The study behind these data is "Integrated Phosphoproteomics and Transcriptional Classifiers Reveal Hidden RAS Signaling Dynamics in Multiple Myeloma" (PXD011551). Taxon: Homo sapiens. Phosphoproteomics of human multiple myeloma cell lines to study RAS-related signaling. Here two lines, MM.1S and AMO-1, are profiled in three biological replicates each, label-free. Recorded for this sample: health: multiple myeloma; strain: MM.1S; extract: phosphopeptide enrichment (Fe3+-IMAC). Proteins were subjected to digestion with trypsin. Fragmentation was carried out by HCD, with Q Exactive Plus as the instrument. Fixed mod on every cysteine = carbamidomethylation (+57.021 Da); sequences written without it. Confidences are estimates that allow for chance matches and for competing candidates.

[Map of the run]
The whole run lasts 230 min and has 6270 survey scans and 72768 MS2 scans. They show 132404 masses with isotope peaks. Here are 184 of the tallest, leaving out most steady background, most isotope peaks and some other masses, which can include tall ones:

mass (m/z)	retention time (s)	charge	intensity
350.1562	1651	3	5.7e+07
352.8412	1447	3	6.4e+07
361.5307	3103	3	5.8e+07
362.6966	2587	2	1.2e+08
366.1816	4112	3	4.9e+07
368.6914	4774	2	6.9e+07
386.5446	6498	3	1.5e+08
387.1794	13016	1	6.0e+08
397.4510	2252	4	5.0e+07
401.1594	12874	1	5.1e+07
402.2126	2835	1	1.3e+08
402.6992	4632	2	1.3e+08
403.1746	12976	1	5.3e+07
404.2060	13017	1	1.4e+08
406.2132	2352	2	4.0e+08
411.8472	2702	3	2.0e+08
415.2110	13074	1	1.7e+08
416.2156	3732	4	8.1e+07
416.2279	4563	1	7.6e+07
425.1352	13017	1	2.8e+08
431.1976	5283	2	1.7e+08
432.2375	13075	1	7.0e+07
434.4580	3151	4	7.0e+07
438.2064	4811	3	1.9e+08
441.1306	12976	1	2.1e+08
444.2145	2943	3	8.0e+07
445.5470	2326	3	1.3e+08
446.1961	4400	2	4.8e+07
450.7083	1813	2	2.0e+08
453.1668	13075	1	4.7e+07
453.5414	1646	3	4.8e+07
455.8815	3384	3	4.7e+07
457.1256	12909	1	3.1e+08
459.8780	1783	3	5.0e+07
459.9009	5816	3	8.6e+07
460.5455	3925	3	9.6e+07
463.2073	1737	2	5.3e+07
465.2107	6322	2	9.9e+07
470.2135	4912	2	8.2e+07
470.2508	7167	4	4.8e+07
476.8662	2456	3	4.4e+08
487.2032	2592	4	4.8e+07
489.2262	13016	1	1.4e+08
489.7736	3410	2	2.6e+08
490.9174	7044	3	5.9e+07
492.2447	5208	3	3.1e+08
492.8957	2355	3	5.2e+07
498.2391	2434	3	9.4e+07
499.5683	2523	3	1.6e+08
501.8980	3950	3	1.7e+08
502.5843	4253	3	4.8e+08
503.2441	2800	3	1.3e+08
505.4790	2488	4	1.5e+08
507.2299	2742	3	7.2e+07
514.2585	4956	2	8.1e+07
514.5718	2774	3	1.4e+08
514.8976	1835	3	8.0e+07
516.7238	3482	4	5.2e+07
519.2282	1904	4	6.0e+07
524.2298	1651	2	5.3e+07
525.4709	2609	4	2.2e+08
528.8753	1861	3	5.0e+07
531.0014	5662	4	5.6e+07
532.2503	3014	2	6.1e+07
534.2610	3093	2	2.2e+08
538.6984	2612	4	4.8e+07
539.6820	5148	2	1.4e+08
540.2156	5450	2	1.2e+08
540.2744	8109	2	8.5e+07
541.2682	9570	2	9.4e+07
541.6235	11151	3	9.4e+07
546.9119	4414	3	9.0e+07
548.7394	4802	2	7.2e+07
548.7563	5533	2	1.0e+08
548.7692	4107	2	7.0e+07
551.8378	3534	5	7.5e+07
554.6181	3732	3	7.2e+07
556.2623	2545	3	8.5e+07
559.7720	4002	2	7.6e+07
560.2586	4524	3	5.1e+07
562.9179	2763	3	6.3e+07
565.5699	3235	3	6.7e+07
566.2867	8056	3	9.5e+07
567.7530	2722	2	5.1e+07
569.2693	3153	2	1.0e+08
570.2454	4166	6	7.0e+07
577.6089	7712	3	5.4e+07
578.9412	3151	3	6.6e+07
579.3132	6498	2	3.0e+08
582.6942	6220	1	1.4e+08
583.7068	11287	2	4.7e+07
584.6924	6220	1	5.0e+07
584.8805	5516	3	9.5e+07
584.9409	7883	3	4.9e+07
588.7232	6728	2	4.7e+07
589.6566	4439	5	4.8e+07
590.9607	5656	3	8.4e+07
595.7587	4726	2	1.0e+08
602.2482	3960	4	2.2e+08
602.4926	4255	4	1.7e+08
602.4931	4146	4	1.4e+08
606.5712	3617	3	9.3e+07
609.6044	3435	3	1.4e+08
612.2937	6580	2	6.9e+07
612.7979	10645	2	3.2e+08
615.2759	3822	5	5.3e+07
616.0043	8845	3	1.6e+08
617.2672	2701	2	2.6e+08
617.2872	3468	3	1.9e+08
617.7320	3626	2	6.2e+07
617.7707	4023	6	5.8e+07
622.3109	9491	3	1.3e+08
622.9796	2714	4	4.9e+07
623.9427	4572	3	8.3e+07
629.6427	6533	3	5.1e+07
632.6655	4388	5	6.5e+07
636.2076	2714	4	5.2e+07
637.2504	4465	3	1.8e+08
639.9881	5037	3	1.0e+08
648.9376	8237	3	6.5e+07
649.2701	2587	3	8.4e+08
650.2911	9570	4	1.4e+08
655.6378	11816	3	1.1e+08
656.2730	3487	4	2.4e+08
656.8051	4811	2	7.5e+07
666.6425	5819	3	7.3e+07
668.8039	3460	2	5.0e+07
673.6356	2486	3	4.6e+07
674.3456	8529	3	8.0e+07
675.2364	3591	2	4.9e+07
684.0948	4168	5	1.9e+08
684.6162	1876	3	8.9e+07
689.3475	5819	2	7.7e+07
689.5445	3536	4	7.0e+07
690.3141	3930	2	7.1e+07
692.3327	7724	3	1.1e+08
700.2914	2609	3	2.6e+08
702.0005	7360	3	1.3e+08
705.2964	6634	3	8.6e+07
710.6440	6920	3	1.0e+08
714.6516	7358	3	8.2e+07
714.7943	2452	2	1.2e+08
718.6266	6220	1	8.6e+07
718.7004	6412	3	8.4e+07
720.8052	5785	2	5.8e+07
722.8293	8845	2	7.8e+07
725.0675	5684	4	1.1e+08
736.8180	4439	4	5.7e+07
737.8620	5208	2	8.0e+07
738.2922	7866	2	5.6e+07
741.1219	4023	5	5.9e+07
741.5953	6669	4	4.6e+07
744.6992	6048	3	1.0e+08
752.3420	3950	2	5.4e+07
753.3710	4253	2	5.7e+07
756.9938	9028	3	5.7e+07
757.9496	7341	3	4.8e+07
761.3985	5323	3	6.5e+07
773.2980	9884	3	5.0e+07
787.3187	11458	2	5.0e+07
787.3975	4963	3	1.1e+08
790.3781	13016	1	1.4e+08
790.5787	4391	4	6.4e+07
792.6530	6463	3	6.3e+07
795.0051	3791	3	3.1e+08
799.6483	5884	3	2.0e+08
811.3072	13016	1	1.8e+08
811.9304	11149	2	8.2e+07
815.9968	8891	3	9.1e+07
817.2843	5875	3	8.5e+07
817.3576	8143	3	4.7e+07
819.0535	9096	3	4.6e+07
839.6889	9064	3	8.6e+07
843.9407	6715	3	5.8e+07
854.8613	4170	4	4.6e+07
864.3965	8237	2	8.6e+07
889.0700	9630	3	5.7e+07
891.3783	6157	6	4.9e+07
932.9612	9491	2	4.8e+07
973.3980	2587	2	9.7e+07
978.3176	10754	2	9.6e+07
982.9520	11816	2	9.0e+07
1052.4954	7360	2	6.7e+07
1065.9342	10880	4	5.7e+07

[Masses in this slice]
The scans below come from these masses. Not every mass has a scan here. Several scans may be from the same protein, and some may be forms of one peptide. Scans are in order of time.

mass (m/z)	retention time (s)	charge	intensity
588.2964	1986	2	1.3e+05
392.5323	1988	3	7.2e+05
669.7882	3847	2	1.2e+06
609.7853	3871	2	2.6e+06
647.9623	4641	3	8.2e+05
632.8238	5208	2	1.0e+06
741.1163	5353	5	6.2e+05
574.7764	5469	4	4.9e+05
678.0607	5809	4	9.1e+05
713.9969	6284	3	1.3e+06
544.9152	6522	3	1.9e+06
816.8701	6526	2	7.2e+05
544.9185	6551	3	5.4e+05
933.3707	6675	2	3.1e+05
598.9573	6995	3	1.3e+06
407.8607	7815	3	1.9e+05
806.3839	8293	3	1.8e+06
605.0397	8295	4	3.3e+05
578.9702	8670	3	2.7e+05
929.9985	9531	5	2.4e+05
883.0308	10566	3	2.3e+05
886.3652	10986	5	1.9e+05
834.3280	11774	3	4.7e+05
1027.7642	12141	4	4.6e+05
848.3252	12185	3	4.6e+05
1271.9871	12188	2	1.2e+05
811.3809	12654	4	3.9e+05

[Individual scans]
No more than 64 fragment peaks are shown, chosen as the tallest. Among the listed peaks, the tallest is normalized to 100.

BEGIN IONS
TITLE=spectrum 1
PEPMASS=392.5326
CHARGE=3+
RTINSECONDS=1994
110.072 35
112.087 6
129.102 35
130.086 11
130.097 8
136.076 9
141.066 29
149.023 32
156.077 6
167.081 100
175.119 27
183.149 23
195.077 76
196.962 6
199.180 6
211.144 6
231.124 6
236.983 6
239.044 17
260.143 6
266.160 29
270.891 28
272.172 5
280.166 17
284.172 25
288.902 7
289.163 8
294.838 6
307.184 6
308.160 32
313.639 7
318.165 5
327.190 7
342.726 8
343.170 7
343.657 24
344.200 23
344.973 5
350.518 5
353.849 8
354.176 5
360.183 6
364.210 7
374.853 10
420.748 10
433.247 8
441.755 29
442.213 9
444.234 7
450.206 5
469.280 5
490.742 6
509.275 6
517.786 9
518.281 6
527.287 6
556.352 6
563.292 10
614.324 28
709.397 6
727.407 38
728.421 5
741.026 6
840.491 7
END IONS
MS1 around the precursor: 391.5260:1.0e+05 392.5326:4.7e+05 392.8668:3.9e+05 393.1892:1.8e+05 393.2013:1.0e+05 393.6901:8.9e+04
Peak identities:
284.17,y2 +HK
527.29,y4 +DK
614.32,y5 +S
727.41,y6 +L
364.21,y6++
840.49,y7 +L
420.75,y7++
469.28,y8++ +P
239.04,b2 +AS(ph)
129.10,y1-H2O
130.09,y1-NH3
266.16,y2-H2O
509.28,y4-H2O
709.40,y6-H2O
141.07,b2-H3PO4
110.07,immonium H
Peptide: AS(ph)PLLSDKHK (very strong, 99%)

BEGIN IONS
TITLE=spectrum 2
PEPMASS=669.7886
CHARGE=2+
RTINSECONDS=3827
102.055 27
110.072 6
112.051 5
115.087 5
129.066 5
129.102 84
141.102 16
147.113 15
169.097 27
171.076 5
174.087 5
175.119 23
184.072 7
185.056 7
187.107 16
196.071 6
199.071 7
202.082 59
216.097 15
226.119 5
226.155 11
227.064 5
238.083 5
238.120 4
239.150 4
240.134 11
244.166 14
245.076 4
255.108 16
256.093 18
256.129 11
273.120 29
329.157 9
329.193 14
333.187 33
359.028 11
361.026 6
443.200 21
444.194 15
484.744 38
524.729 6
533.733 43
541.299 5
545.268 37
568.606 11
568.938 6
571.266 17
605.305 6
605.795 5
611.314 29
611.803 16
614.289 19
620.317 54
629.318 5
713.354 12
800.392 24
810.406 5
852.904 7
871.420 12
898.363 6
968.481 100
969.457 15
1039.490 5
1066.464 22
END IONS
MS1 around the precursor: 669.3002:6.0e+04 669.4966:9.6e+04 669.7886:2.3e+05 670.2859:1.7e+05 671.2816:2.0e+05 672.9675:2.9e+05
Peak identities:
175.12,y1 +R
333.19,y3 +GT
545.27,y5 +PD
898.36,y8 +SVS(ph)
1066.46,y10 +PA
533.73,y10++
202.08,b2 +NS
273.12,b3 +A
614.29,y6-H3PO4
713.35,y7-H3PO4
800.39,y8-H3PO4
871.42,y9-H3PO4
968.48,y10-H3PO4
484.74,y10-H3PO4++
524.73,y10-H2O++
184.07,b2-H2O
185.06,b2-NH3
255.11,b3-H2O
256.09,b3-NH3
174.09,a2
141.10,int. AP-CO
169.10,int. AP
187.11,int. SV
238.12,int. SAP-H2O
240.13,int. APA
256.13,int. SAP
Peptide: NSAPASVS(ph)PDGTR (very strong, 99%)

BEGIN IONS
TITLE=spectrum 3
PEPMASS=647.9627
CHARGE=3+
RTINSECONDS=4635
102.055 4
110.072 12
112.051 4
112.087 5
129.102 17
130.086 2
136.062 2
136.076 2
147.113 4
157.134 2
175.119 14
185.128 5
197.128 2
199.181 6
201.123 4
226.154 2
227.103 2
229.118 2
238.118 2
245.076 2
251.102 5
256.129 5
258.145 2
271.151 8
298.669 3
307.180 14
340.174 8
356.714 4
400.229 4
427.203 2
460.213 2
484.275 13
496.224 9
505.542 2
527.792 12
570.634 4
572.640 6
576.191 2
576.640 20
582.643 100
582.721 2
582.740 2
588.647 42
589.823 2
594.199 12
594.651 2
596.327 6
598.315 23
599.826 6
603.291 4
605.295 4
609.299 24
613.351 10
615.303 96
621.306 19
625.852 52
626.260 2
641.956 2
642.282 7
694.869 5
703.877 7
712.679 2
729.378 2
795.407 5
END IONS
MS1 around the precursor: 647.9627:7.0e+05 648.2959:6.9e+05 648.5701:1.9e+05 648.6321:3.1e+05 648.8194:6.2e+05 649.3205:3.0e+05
Peak identities:
175.12,y1 +R
613.35,y5
307.18,y5++
356.71,y6++ +V
400.23,y7++ +S
484.28,y9++ +PA
527.79,y10++ +S
625.85,y12++ +PV
271.15,b2 +RN
596.33,y5-NH3
298.67,y5-NH3++
703.88,y14-H3PO4++
340.17,b3-H3PO4
427.20,b4-H3PO4
594.20,b5-H3PO4
615.30,p-H3PO4+++
641.96,p-H2O+++
642.28,p-NH3+++
197.13,int. PV
238.12,int. SPA-H2O
256.13,int. SPA
258.15,int. ASV
112.09,immonium R-NH3
Peptide: RNS(ph)SS(ph)PVSPASVPGQRR (strong, 95%)

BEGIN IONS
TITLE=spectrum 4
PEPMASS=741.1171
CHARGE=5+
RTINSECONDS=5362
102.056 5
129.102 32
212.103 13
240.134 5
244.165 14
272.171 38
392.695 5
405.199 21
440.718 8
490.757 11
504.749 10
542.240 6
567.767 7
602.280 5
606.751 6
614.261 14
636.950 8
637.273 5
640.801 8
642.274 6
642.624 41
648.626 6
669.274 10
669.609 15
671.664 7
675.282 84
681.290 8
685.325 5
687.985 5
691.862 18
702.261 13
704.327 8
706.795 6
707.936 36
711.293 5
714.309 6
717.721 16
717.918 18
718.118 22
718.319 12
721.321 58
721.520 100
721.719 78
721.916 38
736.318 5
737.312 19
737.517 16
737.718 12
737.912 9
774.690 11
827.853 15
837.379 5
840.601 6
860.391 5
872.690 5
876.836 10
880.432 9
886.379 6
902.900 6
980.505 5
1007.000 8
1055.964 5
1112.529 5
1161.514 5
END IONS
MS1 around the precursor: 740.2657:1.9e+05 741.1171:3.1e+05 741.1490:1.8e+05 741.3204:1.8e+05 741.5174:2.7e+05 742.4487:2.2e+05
Peak identities: no ion series assigned
Peptide: no confident match

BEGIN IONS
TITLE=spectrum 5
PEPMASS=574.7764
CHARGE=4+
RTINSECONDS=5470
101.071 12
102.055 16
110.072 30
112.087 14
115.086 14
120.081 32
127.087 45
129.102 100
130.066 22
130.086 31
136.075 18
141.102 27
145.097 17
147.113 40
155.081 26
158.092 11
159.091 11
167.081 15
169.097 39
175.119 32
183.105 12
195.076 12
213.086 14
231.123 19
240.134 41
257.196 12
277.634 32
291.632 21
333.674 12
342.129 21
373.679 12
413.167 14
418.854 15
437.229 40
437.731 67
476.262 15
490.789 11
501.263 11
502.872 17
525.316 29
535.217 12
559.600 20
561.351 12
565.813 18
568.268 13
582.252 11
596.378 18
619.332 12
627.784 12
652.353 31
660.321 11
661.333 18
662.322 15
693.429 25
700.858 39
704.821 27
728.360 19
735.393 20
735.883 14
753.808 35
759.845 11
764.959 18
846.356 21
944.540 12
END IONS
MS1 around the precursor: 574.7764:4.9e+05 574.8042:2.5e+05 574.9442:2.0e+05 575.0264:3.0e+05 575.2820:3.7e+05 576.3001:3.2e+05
Peak identities:
147.11,y1 +K
596.38,y6
693.43,y7 +P
944.54,y10 +PGP
183.11,b3++ +RAH
582.25,b5 +GC
291.63,b5++
753.81,b13++
502.87,b13+++
535.22,b14+++ +P
129.10,y1-H2O
130.09,y1-NH3
735.39,y15-H3PO4++
627.78,b11-H3PO4++
704.82,b13-H3PO4++
101.07,immonium Q
110.07,immonium H
112.09,immonium R-NH3
120.08,immonium F
Peptide: RAHGCFQDGRS(ph)PGPPPPVGVK (strong, 90%)

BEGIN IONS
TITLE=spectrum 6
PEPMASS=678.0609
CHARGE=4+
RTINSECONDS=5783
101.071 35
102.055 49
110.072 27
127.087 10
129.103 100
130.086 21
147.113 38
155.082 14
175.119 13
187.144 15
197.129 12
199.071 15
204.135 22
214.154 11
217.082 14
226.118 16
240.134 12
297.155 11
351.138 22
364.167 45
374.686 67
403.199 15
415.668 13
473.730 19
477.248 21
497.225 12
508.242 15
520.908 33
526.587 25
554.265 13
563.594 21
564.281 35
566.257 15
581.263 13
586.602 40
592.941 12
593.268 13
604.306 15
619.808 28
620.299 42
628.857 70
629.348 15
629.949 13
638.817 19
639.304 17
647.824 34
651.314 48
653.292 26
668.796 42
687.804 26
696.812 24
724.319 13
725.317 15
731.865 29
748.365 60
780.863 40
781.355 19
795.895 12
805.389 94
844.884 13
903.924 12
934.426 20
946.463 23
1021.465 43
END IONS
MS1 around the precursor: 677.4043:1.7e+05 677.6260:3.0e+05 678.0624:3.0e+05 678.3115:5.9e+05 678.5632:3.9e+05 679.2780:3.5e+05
Peak identities:
147.11,y1 +K
204.14,y2 +G
364.17,y3 +C
477.25,y4 +L
564.28,y5 +S
651.31,y6 +S
748.37,y7 +P
374.69,y7++
805.39,y8 +G
403.20,y8++
934.43,y9 +E
1021.47,y10 +S
415.67,b7++
653.29,b11++
696.81,b12++ +S
497.23,b13+++ +P
780.86,b14++ +A
520.91,b14+++
844.88,b15++ +Q
563.59,b15+++
129.10,y1-H2O
130.09,y1-NH3
566.26,y11-H2O++
351.14,b4-H3PO4
604.31,b11-H3PO4++
647.82,b12-H3PO4++
687.80,b12-H2O++
731.87,b14-H3PO4++
795.90,b15-H3PO4++
903.92,b17-H3PO4++
127.09,int. GP-CO
155.08,int. GP
199.07,int. SE-H2O
217.08,int. SE
226.12,int. PQ
297.16,int. PAQ
101.07,immonium Q
102.06,immonium E
110.07,immonium H
Peptide: GSHS(ph)PQRPQLHSPAQSEGPSSLCGK (strong, 85%) or GS(ph)HSPQRPQLHSPAQSEGPSSLCGK (very weak, 15%)
The peaks do not settle the modification site.

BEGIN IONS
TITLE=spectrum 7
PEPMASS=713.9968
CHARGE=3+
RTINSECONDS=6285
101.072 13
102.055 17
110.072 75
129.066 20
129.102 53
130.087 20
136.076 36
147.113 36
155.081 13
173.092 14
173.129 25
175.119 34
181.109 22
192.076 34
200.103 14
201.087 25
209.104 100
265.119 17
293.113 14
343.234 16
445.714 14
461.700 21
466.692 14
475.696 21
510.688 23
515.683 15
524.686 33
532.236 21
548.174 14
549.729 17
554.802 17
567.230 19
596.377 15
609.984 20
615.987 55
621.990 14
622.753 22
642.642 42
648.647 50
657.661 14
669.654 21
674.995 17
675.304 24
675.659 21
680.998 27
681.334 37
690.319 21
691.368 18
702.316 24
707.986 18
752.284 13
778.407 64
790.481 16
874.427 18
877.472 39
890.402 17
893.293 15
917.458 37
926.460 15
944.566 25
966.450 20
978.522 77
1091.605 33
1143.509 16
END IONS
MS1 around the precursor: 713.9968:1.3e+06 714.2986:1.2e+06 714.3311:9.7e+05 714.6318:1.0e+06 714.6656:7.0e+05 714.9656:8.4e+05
Peak identities:
147.11,y1 +K
596.38,y6
790.48,y8 +PP
944.57,y10 +PG
966.45,y18++
690.32,y19+++ +H
209.10,b2 +AH
129.10,y1-H2O
130.09,y1-NH3
917.46,y18-H3PO4++
549.73,b10-H3PO4++
181.11,a2
681.33,p-H3PO4+++
101.07,immonium Q
110.07,immonium H
Peptide: AHGCFQDGRS(ph)PGPPPPVGVK (strong, 90%)

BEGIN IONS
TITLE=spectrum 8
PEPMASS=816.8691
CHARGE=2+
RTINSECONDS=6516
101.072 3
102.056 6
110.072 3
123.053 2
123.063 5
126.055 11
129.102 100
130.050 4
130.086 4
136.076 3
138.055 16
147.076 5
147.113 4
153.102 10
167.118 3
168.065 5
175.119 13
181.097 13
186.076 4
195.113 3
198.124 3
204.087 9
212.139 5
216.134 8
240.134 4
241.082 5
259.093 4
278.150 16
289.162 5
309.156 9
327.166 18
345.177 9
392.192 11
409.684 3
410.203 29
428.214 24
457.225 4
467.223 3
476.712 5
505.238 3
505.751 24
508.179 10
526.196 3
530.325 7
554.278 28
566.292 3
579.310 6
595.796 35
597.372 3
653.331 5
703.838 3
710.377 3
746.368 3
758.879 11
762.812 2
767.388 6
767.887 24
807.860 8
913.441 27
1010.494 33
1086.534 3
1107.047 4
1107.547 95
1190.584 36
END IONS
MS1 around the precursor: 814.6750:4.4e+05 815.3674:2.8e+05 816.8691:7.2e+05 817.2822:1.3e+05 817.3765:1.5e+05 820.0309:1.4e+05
Peak identities:
175.12,y1 +R
467.22,y3 +YE
566.29,y4 +V
653.33,y5 +S
913.44,y7 +PY
457.23,y7++
1010.49,y8 +P
505.75,y8++
1107.55,y9 +P
554.28,y9++
345.18,b3 +ESK
526.20,b4 +T(ph)
1190.58,y10-H3PO4
595.80,y10-H3PO4++
327.17,b3-H2O
428.21,b4-H3PO4
508.18,b4-H2O
102.06,a1
767.89,p-H3PO4++
807.86,p-H2O++
167.12,int. PP-CO
195.11,int. PP
198.12,int. SK-H2O
216.13,int. SK
136.08,immonium Y
Peptide: ESKT(ph)PPPYSVYER (very strong, 99%)

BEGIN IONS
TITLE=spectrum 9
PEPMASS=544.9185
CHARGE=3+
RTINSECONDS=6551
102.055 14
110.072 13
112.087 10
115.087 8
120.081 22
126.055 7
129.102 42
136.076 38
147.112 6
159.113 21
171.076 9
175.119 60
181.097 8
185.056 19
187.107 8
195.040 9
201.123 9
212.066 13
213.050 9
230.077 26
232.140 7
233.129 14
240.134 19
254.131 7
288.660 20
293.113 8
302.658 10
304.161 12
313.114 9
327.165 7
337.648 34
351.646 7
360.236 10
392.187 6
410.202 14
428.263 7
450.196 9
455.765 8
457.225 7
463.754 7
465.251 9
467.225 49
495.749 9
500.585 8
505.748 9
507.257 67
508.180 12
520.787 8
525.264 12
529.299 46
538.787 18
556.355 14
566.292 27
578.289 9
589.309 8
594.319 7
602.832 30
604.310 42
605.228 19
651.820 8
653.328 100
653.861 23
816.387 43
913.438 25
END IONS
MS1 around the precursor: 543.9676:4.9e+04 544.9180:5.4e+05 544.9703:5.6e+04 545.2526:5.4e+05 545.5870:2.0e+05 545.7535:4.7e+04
Same neutral mass as scan 8, at another charge. Recurring here: scan 8's y1, y3, y4, y5, y7, y7++ and y8++.
Peak identities:
175.12,y1 +R
304.16,y2 +E
467.23,y3 +Y
566.29,y4 +V
653.33,y5 +S
327.17,y5++
816.39,y6 +Y
913.44,y7 +P
457.23,y7++
505.75,y8++ +P
450.20,y3-NH3
508.18,b4-H2O
525.26,b5-H3PO4
605.23,b5-H2O
351.65,b6-H2O++
102.06,a1
112.09,immonium R-NH3
136.08,immonium Y
Peptide: ESKT(ph)PPPYSVYER (weak, 50%) or ES(ph)KTPPPYSVYER (weak, 50%)
The peaks do not settle the modification site.

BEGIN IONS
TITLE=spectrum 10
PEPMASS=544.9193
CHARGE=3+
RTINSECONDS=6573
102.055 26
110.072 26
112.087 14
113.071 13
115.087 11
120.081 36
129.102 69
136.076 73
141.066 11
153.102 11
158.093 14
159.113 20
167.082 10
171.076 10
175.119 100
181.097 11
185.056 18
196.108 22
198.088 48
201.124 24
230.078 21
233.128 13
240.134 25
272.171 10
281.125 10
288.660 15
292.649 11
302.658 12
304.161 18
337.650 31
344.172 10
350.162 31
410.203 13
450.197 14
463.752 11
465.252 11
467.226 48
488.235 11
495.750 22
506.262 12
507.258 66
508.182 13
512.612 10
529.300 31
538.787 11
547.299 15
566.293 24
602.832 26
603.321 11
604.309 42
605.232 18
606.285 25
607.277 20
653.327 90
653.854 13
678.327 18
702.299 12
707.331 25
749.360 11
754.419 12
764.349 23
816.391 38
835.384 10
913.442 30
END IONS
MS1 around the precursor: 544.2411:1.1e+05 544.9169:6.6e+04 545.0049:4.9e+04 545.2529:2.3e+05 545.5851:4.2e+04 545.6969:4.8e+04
Peak identities:
175.12,y1 +R
304.16,y2 +E
467.23,y3 +Y
566.29,y4 +V
653.33,y5 +S
816.39,y6 +Y
913.44,y7 +P
158.09,y1-NH3
450.20,y3-NH3
508.18,b4-H2O
605.23,b5-H2O
102.06,a1
112.09,immonium R-NH3
136.08,immonium Y
Peptide: ESKT(ph)PPPYSVYER (weak, 50%) or ES(ph)KTPPPYSVYER (weak, 40%)
The peaks do not settle the modification site.

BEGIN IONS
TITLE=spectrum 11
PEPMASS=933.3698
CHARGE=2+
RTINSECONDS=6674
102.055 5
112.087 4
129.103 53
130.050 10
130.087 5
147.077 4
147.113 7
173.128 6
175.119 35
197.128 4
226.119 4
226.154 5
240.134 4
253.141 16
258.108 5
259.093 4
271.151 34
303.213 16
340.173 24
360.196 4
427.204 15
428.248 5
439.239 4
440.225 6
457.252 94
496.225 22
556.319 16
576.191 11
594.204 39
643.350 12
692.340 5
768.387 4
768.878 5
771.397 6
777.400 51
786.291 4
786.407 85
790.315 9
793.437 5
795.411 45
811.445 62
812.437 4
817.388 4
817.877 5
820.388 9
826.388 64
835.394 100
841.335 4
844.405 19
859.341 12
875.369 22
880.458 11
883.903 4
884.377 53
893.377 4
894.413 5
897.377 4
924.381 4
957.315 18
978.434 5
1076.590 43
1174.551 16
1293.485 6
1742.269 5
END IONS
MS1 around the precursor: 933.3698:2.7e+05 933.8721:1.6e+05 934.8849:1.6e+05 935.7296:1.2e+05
Peak identities:
175.12,y1 +R
360.20,y3 +GQ
457.25,y4 +P
556.32,y5 +V
643.35,y6 +S
811.45,y8 +PA
978.43,y9 +S(ph)
1174.55,y11 +PV
271.15,b2 +RN
439.24,y4-H2O
440.23,y4-NH3
793.44,y8-H2O
880.46,y9-H3PO4
1076.59,y11-H3PO4
253.14,b2-H2O
340.17,b3-H3PO4
427.20,b4-H3PO4
594.20,b5-H3PO4
790.32,b7-H3PO4
957.32,b8-H3PO4
884.38,p-H3PO4++
197.13,int. PV
112.09,immonium R-NH3
Peptide: RNS(ph)SS(ph)PVS(ph)PASVPGQR (moderate, 70%) or RNSS(ph)S(ph)PVS(ph)PASVPGQR (very weak, 25%)
The peaks do not settle the modification site.

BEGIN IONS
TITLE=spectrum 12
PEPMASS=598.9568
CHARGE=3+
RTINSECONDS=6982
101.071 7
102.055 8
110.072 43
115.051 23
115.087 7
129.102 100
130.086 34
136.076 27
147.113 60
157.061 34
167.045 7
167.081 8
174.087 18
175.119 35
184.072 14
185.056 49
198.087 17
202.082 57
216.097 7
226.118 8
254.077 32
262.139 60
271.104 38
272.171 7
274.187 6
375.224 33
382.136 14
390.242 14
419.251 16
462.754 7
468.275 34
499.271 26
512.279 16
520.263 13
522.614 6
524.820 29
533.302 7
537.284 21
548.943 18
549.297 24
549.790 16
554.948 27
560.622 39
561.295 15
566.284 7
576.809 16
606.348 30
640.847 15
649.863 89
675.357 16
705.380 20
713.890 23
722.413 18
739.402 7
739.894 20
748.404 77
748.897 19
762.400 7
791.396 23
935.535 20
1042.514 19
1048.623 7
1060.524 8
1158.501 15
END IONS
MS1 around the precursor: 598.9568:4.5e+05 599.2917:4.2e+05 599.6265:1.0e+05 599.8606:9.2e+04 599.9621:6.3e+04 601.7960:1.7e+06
Peak identities:
147.11,y1 +K
262.14,y2 +D
375.22,y3 +L
512.28,y4 +H
722.41,y6 +PI
935.54,y8 +GR
468.28,y8++
1048.62,y9 +I
524.82,y9++
606.35,y10++ +Y
649.86,y11++ +S
713.89,y12++ +Q
202.08,b2 +SN
129.10,y1-H2O
130.09,y1-NH3
748.40,y13-H3PO4++
184.07,b2-H2O
185.06,b2-NH3
271.10,b3-H3PO4
174.09,a2
198.09,int. QS-H2O
216.10,int. QS
101.07,immonium Q
110.07,immonium H
136.08,immonium Y
Peptide: SNS(ph)QSYIGRPIHLDK (very strong, 98%)

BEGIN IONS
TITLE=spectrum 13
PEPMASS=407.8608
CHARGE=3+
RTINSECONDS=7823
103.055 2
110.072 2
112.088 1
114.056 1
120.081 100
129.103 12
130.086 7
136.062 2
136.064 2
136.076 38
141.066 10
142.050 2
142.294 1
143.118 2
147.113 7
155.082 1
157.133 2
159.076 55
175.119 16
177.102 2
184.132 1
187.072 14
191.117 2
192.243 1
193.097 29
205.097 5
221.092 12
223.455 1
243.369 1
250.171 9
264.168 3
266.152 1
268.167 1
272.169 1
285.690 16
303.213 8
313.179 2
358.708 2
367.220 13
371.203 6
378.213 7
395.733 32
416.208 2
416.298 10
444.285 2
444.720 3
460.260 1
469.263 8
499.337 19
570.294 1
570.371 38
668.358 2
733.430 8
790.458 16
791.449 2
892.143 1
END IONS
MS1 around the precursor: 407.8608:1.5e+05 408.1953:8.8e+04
Peak identities:
175.12,y1 +R
303.21,y2 +K
416.30,y3 +L
668.36,y5 +AT(ph)
416.21,y6++ +Y
444.72,y7++ +G
187.07,b2 +DA
499.34,y4-H3PO4
250.17,y4-H3PO4++
570.37,y5-H3PO4
285.69,y5-H3PO4++
733.43,y6-H3PO4
367.22,y6-H3PO4++
790.46,y7-H3PO4
395.73,y7-H3PO4++
469.26,y8-H3PO4++
159.08,a2
177.10,int. FG-CO
193.10,int. GY-CO
205.10,int. FG
221.09,int. GY
112.09,immonium R-NH3
120.08,immonium F
136.08,immonium Y
Peptide: DAFGYAT(ph)LKR (very strong, 99%)

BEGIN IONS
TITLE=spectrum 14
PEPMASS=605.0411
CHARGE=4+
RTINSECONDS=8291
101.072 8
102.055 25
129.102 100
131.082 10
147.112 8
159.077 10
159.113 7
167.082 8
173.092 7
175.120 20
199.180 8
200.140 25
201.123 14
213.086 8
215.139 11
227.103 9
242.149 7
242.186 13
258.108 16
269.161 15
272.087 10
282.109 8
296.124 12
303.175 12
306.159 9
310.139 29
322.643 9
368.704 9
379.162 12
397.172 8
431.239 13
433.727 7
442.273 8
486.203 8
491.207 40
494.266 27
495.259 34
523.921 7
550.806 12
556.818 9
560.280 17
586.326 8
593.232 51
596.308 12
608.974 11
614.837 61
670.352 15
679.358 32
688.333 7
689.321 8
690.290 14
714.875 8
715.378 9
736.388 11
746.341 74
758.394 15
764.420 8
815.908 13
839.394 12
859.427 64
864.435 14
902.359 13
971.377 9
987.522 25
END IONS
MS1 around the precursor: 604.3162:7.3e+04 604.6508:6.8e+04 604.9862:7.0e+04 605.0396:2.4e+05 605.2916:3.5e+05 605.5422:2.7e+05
Peak identities:
175.12,y1 +R
303.18,y2 +Q
431.24,y3 +Q
560.28,y4 +E
689.32,y5 +E
746.34,y6 +G
859.43,y7 +L
987.52,y8 +K
494.27,y8++
550.81,y9++ +L
586.33,y10++ +A
614.84,y11++ +G
679.36,y12++ +E
714.88,y13++ +A
758.39,y14++ +S
815.91,y15++ +D
864.44,y16++ +P
608.97,y17+++ +P
200.14,b2 +KA
593.23,b5 +S(ph)PE
690.29,b6 +P
902.36,b8 +PD
670.35,y12-H2O++
269.16,b3-H3PO4
495.26,b5-H3PO4
971.38,b9-H2O
486.20,b9-H2O++
131.08,int. SA-CO
159.08,int. SA
213.09,int. PD
227.10,int. PE
242.15,int. GAL
242.19,int. LK
258.11,int. EQ
310.14,int. PPD
397.17,int. PPDS
101.07,immonium Q
102.06,immonium E
715.38,y13++ isotope
Peptide: KAS(ph)PEPPDSAEGALKLGEEQQR (very strong, 99%)

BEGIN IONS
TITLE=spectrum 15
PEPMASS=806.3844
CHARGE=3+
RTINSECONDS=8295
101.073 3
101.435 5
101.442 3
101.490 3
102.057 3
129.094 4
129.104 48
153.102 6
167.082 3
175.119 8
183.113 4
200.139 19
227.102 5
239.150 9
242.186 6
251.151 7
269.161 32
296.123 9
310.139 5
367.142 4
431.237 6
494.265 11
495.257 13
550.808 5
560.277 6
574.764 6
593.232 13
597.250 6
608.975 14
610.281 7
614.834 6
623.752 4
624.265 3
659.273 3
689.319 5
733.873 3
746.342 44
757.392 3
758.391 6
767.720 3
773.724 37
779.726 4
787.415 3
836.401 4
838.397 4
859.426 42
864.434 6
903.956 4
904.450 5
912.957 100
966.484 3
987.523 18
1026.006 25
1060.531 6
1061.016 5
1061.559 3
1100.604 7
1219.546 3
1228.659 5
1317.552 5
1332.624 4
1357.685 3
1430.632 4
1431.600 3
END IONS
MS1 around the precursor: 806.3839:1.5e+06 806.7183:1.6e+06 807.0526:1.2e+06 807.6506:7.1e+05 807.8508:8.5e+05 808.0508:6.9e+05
Same neutral mass as scan 14, at another charge and at about the same time. The peaks in common include that scan's y6, y7, y8, y8++, y9++, y11++, y14++ and y16++.
Peak identities:
175.12,y1 +R
431.24,y3 +QQ
560.28,y4 +E
689.32,y5 +E
746.34,y6 +G
859.43,y7 +L
987.52,y8 +K
494.27,y8++
1100.60,y9 +L
550.81,y9++
1228.66,y11 +GA
614.83,y11++
758.39,y14++ +SAE
864.43,y16++ +PD
912.96,y17++ +P
1026.01,y19++ +PE
200.14,b2 +KA
367.14,b3 +S(ph)
593.23,b5 +PE
623.75,b12++
659.27,b13++ +A
1430.63,b14 +L
836.40,b16++ +KL
903.96,y17-H2O++
904.45,y17-NH3++
183.11,b2-NH3
269.16,b3-H3PO4
495.26,b5-H3PO4
574.76,b12-H3PO4++
1219.55,b13-H3PO4
610.28,b13-H3PO4++
787.42,b16-H3PO4++
773.72,p-H3PO4+++
227.10,int. PE
242.19,int. LK
310.14,int. PPD
597.25,int. PPDSAE
Peptide: KAS(ph)PEPPDSAEGALKLGEEQQR (very strong, 99%)

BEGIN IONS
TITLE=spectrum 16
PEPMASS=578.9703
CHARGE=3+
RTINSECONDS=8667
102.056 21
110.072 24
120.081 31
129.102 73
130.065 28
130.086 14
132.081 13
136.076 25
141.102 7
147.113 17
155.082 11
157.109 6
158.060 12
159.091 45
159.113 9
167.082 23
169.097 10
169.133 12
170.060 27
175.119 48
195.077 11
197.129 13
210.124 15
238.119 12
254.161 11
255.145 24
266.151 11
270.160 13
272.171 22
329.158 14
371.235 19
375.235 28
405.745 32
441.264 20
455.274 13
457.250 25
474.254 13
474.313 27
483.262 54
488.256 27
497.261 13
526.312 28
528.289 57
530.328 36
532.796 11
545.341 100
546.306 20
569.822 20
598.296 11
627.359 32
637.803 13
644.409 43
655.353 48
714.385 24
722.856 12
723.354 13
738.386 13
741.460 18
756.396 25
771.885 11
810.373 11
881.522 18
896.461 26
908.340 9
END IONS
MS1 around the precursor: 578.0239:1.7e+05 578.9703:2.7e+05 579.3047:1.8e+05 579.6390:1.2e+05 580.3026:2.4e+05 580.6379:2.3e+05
Peak identities:
175.12,y1 +R
375.24,y3 +SL
545.34,y5 +AV
644.41,y6 +V
741.46,y7 +P
371.24,y7++
455.27,b4
526.31,b5 +A
655.35,b6 +E
756.40,b7 +T
157.11,y1-H2O
405.75,y8-H3PO4++
881.52,y9-H3PO4
441.26,y9-H3PO4++
255.15,b5-NH3++
738.39,b7-H2O
896.46,b9-H3PO4
497.26,b10-H3PO4++
771.89,b15-H2O++
627.36,a6
546.31,p-H3PO4+++
102.06,immonium E
Peptide: RQGLAETAS(ph)PVAVSLR (very strong, 99%)

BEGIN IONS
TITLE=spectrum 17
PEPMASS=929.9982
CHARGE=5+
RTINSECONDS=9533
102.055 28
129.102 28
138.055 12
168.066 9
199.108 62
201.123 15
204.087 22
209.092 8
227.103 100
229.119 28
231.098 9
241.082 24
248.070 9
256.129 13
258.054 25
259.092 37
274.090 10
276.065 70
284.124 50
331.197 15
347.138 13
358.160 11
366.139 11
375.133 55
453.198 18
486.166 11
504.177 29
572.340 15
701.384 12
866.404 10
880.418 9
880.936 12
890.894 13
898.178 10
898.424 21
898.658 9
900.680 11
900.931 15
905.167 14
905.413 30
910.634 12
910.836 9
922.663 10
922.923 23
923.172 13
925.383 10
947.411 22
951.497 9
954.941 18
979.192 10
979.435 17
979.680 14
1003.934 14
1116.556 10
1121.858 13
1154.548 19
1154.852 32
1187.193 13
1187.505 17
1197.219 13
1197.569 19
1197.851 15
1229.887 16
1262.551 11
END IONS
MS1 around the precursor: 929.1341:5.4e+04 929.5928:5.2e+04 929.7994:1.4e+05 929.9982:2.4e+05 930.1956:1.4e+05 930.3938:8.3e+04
Peak identities: no ion series assigned
Peptide: unknown

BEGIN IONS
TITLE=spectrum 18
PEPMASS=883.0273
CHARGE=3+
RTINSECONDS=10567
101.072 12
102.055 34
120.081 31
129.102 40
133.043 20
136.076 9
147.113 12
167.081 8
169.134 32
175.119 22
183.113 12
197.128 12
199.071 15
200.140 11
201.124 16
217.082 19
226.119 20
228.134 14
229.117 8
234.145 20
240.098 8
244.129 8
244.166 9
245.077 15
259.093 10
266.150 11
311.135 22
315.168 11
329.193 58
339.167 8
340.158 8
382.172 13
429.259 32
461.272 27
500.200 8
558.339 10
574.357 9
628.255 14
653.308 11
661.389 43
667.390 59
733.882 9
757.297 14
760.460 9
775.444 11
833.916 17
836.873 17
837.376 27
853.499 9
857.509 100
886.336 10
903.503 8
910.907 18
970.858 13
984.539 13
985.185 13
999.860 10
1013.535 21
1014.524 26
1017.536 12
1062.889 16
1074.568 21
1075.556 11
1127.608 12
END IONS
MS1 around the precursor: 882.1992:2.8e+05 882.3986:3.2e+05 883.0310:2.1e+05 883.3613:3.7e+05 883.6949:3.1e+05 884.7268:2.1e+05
Peak identities:
147.11,y1 +K
234.15,y2 +S
461.27,y4 +NL
574.36,y5 +I
661.39,y6 +S
760.46,y7 +V
857.51,y8 +P
429.26,y8++
1017.54,y9 +C
1074.57,y10 +G
129.10,y1-H2O
500.20,b5-H3PO4
628.26,b6-H3PO4
757.30,b7-H3PO4
886.34,b8-H3PO4
315.17,int. SIN
101.07,immonium Q
102.06,immonium E
133.04,immonium C(cam)
Peptide: SDIS(ph)DQEEDEESEGCPVSINLSK (weak, 50%) or S(ph)DISDQEEDEESEGCPVSINLSK (weak, 45%)
The peaks do not settle the modification site.

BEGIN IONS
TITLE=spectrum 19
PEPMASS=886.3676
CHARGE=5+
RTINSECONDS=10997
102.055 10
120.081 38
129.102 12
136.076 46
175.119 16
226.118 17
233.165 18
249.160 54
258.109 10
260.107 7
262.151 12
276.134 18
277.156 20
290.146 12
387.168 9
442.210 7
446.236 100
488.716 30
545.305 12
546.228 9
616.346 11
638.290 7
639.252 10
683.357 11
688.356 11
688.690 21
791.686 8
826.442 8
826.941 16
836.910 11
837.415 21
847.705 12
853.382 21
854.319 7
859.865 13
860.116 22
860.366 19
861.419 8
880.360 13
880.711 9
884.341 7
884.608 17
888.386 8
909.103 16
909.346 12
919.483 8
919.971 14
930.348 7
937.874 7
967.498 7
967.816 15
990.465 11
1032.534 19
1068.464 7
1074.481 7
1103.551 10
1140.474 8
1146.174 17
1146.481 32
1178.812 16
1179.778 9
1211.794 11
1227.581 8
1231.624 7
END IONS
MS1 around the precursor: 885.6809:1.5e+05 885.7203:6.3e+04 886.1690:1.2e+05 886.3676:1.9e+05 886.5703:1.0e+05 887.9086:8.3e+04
Peak identities:
175.12,y1 +R
262.15,y2 +S
488.72,y8++
546.23,y9++ +D
639.25,y11++ +AD
854.32,y15++
277.16,b2 +LY
1227.58,b22-H3PO4++
249.16,a2
258.11,int. EGA
276.13,int. GAF
102.06,immonium E
120.08,immonium F
136.08,immonium Y
Peptide: LYEGAFLPS(ph)SQWPRPKPDGEDTS(ph)GEEDADDCPGDRESR with an M+2 precursor (very weak, 20%) or LYEGAFLPSS(ph)QWPRPKPDGEDTS(ph)GEEDADDCPGDRESR with an M+2 precursor (very weak, 15%) or LYEGAFLPS(ph)S(ph)QWPRPKPDGEDTSGEEDADDCPGDRESR with an M+2 precursor (very weak, 10%) or other (weak, 55%)
The peaks do not settle the modification site.

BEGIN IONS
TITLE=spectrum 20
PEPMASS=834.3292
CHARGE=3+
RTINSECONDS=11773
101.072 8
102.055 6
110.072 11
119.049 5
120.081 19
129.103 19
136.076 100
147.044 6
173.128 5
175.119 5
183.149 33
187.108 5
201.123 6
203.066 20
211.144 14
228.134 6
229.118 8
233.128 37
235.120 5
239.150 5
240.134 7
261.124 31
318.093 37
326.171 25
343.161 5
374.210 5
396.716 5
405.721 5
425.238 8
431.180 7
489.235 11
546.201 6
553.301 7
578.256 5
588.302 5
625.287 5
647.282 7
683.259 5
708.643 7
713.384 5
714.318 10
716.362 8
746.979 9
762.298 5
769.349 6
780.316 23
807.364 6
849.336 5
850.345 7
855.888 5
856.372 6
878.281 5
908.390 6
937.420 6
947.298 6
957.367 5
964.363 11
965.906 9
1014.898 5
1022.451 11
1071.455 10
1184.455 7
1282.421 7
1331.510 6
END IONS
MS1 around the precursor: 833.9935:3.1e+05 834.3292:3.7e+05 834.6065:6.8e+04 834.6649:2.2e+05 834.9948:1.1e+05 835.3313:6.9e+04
Peak identities:
261.12,b2 +YP
374.21,b3 +L
489.24,b4 +D
588.30,b5 +V
716.36,b6 +Q
203.07,y2-H3PO4
318.09,y3-H3PO4
431.18,y4-H3PO4
546.20,y5-H3PO4
683.26,y6-H3PO4
780.32,y7-H3PO4
1282.42,y11-H3PO4
1014.90,y17-H3PO4++
937.42,b16-H3PO4++
233.13,a2
183.15,int. PL-CO
201.12,int. LD-CO
211.14,int. PL
228.13,int. VQ
229.12,int. LD
235.12,int. PH
326.17,int. PLD
343.16,int. DVQ
425.24,int. PLDV
553.30,int. PLDVQ
578.26,int. PHDLD
101.07,immonium Q
102.06,immonium E
110.07,immonium H
120.08,immonium F
136.08,immonium Y
Peptide: YPLDVQKEFGYDS(ph)PHDLDS(ph)D with an M+1 precursor (strong, 95%)

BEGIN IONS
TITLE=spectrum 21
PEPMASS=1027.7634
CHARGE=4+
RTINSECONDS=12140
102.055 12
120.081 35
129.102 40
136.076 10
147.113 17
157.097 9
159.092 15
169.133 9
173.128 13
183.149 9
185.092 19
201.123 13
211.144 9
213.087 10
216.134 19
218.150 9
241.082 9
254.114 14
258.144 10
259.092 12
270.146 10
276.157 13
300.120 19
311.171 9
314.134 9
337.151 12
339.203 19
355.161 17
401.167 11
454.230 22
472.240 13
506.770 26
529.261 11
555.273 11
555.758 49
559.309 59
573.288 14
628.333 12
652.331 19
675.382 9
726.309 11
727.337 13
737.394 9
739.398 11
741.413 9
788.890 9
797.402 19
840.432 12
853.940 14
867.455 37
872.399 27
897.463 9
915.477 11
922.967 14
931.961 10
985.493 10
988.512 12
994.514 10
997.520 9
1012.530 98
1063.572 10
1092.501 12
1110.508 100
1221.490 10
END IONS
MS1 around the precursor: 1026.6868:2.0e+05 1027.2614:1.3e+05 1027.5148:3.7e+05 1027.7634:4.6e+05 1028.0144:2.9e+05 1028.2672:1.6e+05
Peak identities:
147.11,y1 +K
276.16,y2 +E
559.31,y5 +PSV
726.31,y6 +S(ph)
1110.51,y10
555.76,y10++
727.34,y13++ +ETL
216.13,b2 +SK
157.10,b3++ +P
529.26,b5 +SE
739.40,b7 +PI
867.46,b8 +Q
1063.57,b10 +PV
797.40,b14++
853.94,b15++ +I
897.46,b16++ +S
997.52,b18++ +SL
129.10,y1-H2O
258.14,y2-H2O
628.33,y6-H3PO4
741.41,y7-H3PO4
915.48,y9-H3PO4
1012.53,y10-H3PO4
1092.50,y10-H2O
506.77,y10-H3PO4++
788.89,b14-NH3++
931.96,b17-H2O++
988.51,b18-H2O++
173.13,int. IS-CO
183.15,int. PI-CO
185.09,int. PS
201.12,int. IS
211.14,int. PI
311.17,int. PVN
314.13,int. PSE
339.20,int. PIQ
472.24,int. PSSTV
573.29,int. PSSTVT
652.33,int. PSEPIQ
102.06,immonium E
159.09,immonium W
Peptide: SKPSEPIQPVNTWEISSLPSSTVTSETLPSSLS(ph)PSVEK with an M+2 precursor (strong, 90%)

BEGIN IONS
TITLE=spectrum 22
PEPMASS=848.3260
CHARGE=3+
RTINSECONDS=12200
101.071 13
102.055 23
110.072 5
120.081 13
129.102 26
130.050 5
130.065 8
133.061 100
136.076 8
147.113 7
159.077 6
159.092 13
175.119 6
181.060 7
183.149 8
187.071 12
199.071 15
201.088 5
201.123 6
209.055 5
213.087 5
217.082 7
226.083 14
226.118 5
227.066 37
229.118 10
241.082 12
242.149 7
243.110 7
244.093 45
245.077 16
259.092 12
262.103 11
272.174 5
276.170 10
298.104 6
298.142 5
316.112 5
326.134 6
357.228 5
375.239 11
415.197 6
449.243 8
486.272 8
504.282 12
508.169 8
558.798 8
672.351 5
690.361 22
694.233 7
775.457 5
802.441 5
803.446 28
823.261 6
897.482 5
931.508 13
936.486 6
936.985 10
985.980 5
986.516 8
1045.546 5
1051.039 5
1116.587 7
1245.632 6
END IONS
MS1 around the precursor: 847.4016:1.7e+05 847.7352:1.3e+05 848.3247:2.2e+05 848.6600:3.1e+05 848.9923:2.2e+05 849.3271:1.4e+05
Peak identities:
133.06,y1 +N
262.10,y2 +E
276.17,b2 +KF
375.24,b3 +V
504.28,b4 +E
690.36,b5 +W
803.45,b6 +L
931.51,b7 +Q
1045.55,b8 +N
1116.59,b9 +A
558.80,b9++
1245.63,b10 +E
244.09,y2-H2O
245.08,y2-NH3
357.23,b3-H2O
486.27,b4-H2O
672.35,b5-H2O
159.08,int. EG-CO
187.07,int. EG
201.09,int. AE
201.12,int. VE-CO
229.12,int. VE
241.08,int. EE-H2O
242.15,int. LQ
243.11,int. QN
259.09,int. EE
298.10,int. EGE-H2O
316.11,int. EGE
415.20,int. VEW
101.07,immonium Q
102.06,immonium E
120.08,immonium F
159.09,immonium W
Peptide: KFVEWLQNAEEES(ph)ES(ph)EGEEN (very strong, 99%)

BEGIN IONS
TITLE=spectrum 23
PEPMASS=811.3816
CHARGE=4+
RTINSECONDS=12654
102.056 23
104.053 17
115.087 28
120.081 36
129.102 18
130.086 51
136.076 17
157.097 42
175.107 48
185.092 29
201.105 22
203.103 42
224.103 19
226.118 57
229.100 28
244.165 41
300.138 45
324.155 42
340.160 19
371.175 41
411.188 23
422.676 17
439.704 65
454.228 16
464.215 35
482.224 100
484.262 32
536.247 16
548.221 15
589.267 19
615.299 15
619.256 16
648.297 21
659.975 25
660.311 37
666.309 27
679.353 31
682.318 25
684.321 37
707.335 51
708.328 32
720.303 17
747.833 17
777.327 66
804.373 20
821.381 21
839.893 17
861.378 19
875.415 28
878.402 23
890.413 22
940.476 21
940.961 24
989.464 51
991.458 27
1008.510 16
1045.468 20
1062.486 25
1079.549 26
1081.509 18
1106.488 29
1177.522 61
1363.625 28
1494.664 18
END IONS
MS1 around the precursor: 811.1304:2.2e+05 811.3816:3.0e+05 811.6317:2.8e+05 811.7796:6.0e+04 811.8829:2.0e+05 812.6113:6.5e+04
Peak identities:
244.17,y2 +PK
548.22,y4 +HS(ph)
619.26,y5 +A
720.30,y6 +T
777.33,y7 +G
890.41,y8 +L
991.46,y9 +T
1106.49,y10 +D
1177.52,y11 +A
589.27,y11++
1363.63,y13 +SV
682.32,y13++
1494.66,y14 +M
747.83,y14++
804.37,y15++ +L
839.89,y16++ +A
875.42,y17++ +A
989.46,y19++ +PM
659.98,y19+++
1081.51,y21++ +PS
203.10,b2 +TT
684.32,b7
129.10,y1-H2O
130.09,y1-NH3
157.10,y3-H3PO4++
679.35,y7-H3PO4
1008.51,y10-H3PO4
1079.55,y11-H3PO4
940.48,y19-H3PO4++
185.09,b2-H2O
666.31,b7-H2O
1062.49,b11-H2O
175.11,a2
201.11,int. PM-CO
226.12,int. PQ
229.10,int. PM
300.14,int. PMA
324.16,int. PPE
340.16,int. PQN
371.18,int. PMAA
411.19,int. PPES
482.22,int. PPESA
484.26,int. PMAAL
615.30,int. PMAALM
102.06,immonium E
104.05,immonium M
660.31,y19+++ isotope
Peptide: TTPPESAPQNGPSPMAALMSVADTLGTAHS(ph)PK with an M+1 precursor (strong, 95%)

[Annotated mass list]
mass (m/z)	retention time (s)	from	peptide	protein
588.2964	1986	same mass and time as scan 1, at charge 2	AS(ph)PLLSDKHK	DOCK4
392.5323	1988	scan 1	AS(ph)PLLSDKHK	DOCK4
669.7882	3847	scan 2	NSAPASVS(ph)PDGTR	DOCK4
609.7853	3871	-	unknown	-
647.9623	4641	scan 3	RNS(ph)SS(ph)PVSPASVPGQRR	IRF2BPL
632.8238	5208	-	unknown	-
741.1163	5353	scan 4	unknown	-
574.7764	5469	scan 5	RAHGCFQDGRS(ph)PGPPPPVGVK	IRF2BPL
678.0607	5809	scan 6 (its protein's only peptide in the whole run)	GSHS(ph)PQRPQLHSPAQSEGPSSLCGK (site uncertain)	ZBTB48 (rests on one peptide)
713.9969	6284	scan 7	AHGCFQDGRS(ph)PGPPPPVGVK	IRF2BPL
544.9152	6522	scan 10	ESKT(ph)PPPYSVYER (site uncertain)	DOCK4
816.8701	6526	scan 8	ESKT(ph)PPPYSVYER	DOCK4
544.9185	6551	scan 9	ESKT(ph)PPPYSVYER (site uncertain)	DOCK4
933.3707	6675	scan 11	RNS(ph)SS(ph)PVS(ph)PASVPGQR (site uncertain)	IRF2BPL
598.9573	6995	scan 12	SNS(ph)QSYIGRPIHLDK	PRKD1
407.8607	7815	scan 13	DAFGYAT(ph)LKR	RICTOR
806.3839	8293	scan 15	KAS(ph)PEPPDSAEGALKLGEEQQR	IRF2BPL
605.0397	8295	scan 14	KAS(ph)PEPPDSAEGALKLGEEQQR	IRF2BPL
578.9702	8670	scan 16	RQGLAETAS(ph)PVAVSLR	PCM1
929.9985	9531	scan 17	unknown	-
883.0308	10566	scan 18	SDIS(ph)DQEEDEESEGCPVSINLSK (site uncertain)	PCM1
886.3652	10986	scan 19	LYEGAFLPS(ph)SQWPRPKPDGEDTS(ph)GEEDADDCPGDRESR with an M+2 precursor (only a guess)	EP400, if the peptide is right
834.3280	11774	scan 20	YPLDVQKEFGYDS(ph)PHDLDS(ph)D with an M+1 precursor	SLC7A6OS
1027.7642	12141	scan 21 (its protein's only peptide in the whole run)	SKPSEPIQPVNTWEISSLPSSTVTSETLPSSLS(ph)PSVEK with an M+2 precursor	DLG1 (rests on one peptide)
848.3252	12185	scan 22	KFVEWLQNAEEES(ph)ES(ph)EGEEN	BZW2
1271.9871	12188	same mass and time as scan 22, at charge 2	KFVEWLQNAEEES(ph)ES(ph)EGEEN	BZW2
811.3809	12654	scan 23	TTPPESAPQNGPSPMAALMSVADTLGTAHS(ph)PK with an M+1 precursor	IRF2BPL

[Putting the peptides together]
- Scans 1, 2, 8, 9 and 10: 3 peptides of Dedicator of cytokinesis protein 4 (DOCK4, Q8N1I0). These scans cover residues 1613-1625, 1699-1708 and 1896-1908 of its 1966 residues.
- Scans 3, 5, 7, 11, 14, 15 and 23: 6 peptides of Probable E3 ubiquitin-protein ligase IRF2BPL (IRF2BPL, Q9H1B7). These scans cover residues 59-79, 545-566, 610-641 and 655-671 of its 796 residues.
- Scans 16 and 18: 2 peptides of Pericentriolar material 1 protein (PCM1, Q15154). These scans cover residues 853-868 and 1765-1787 of its 2024 residues.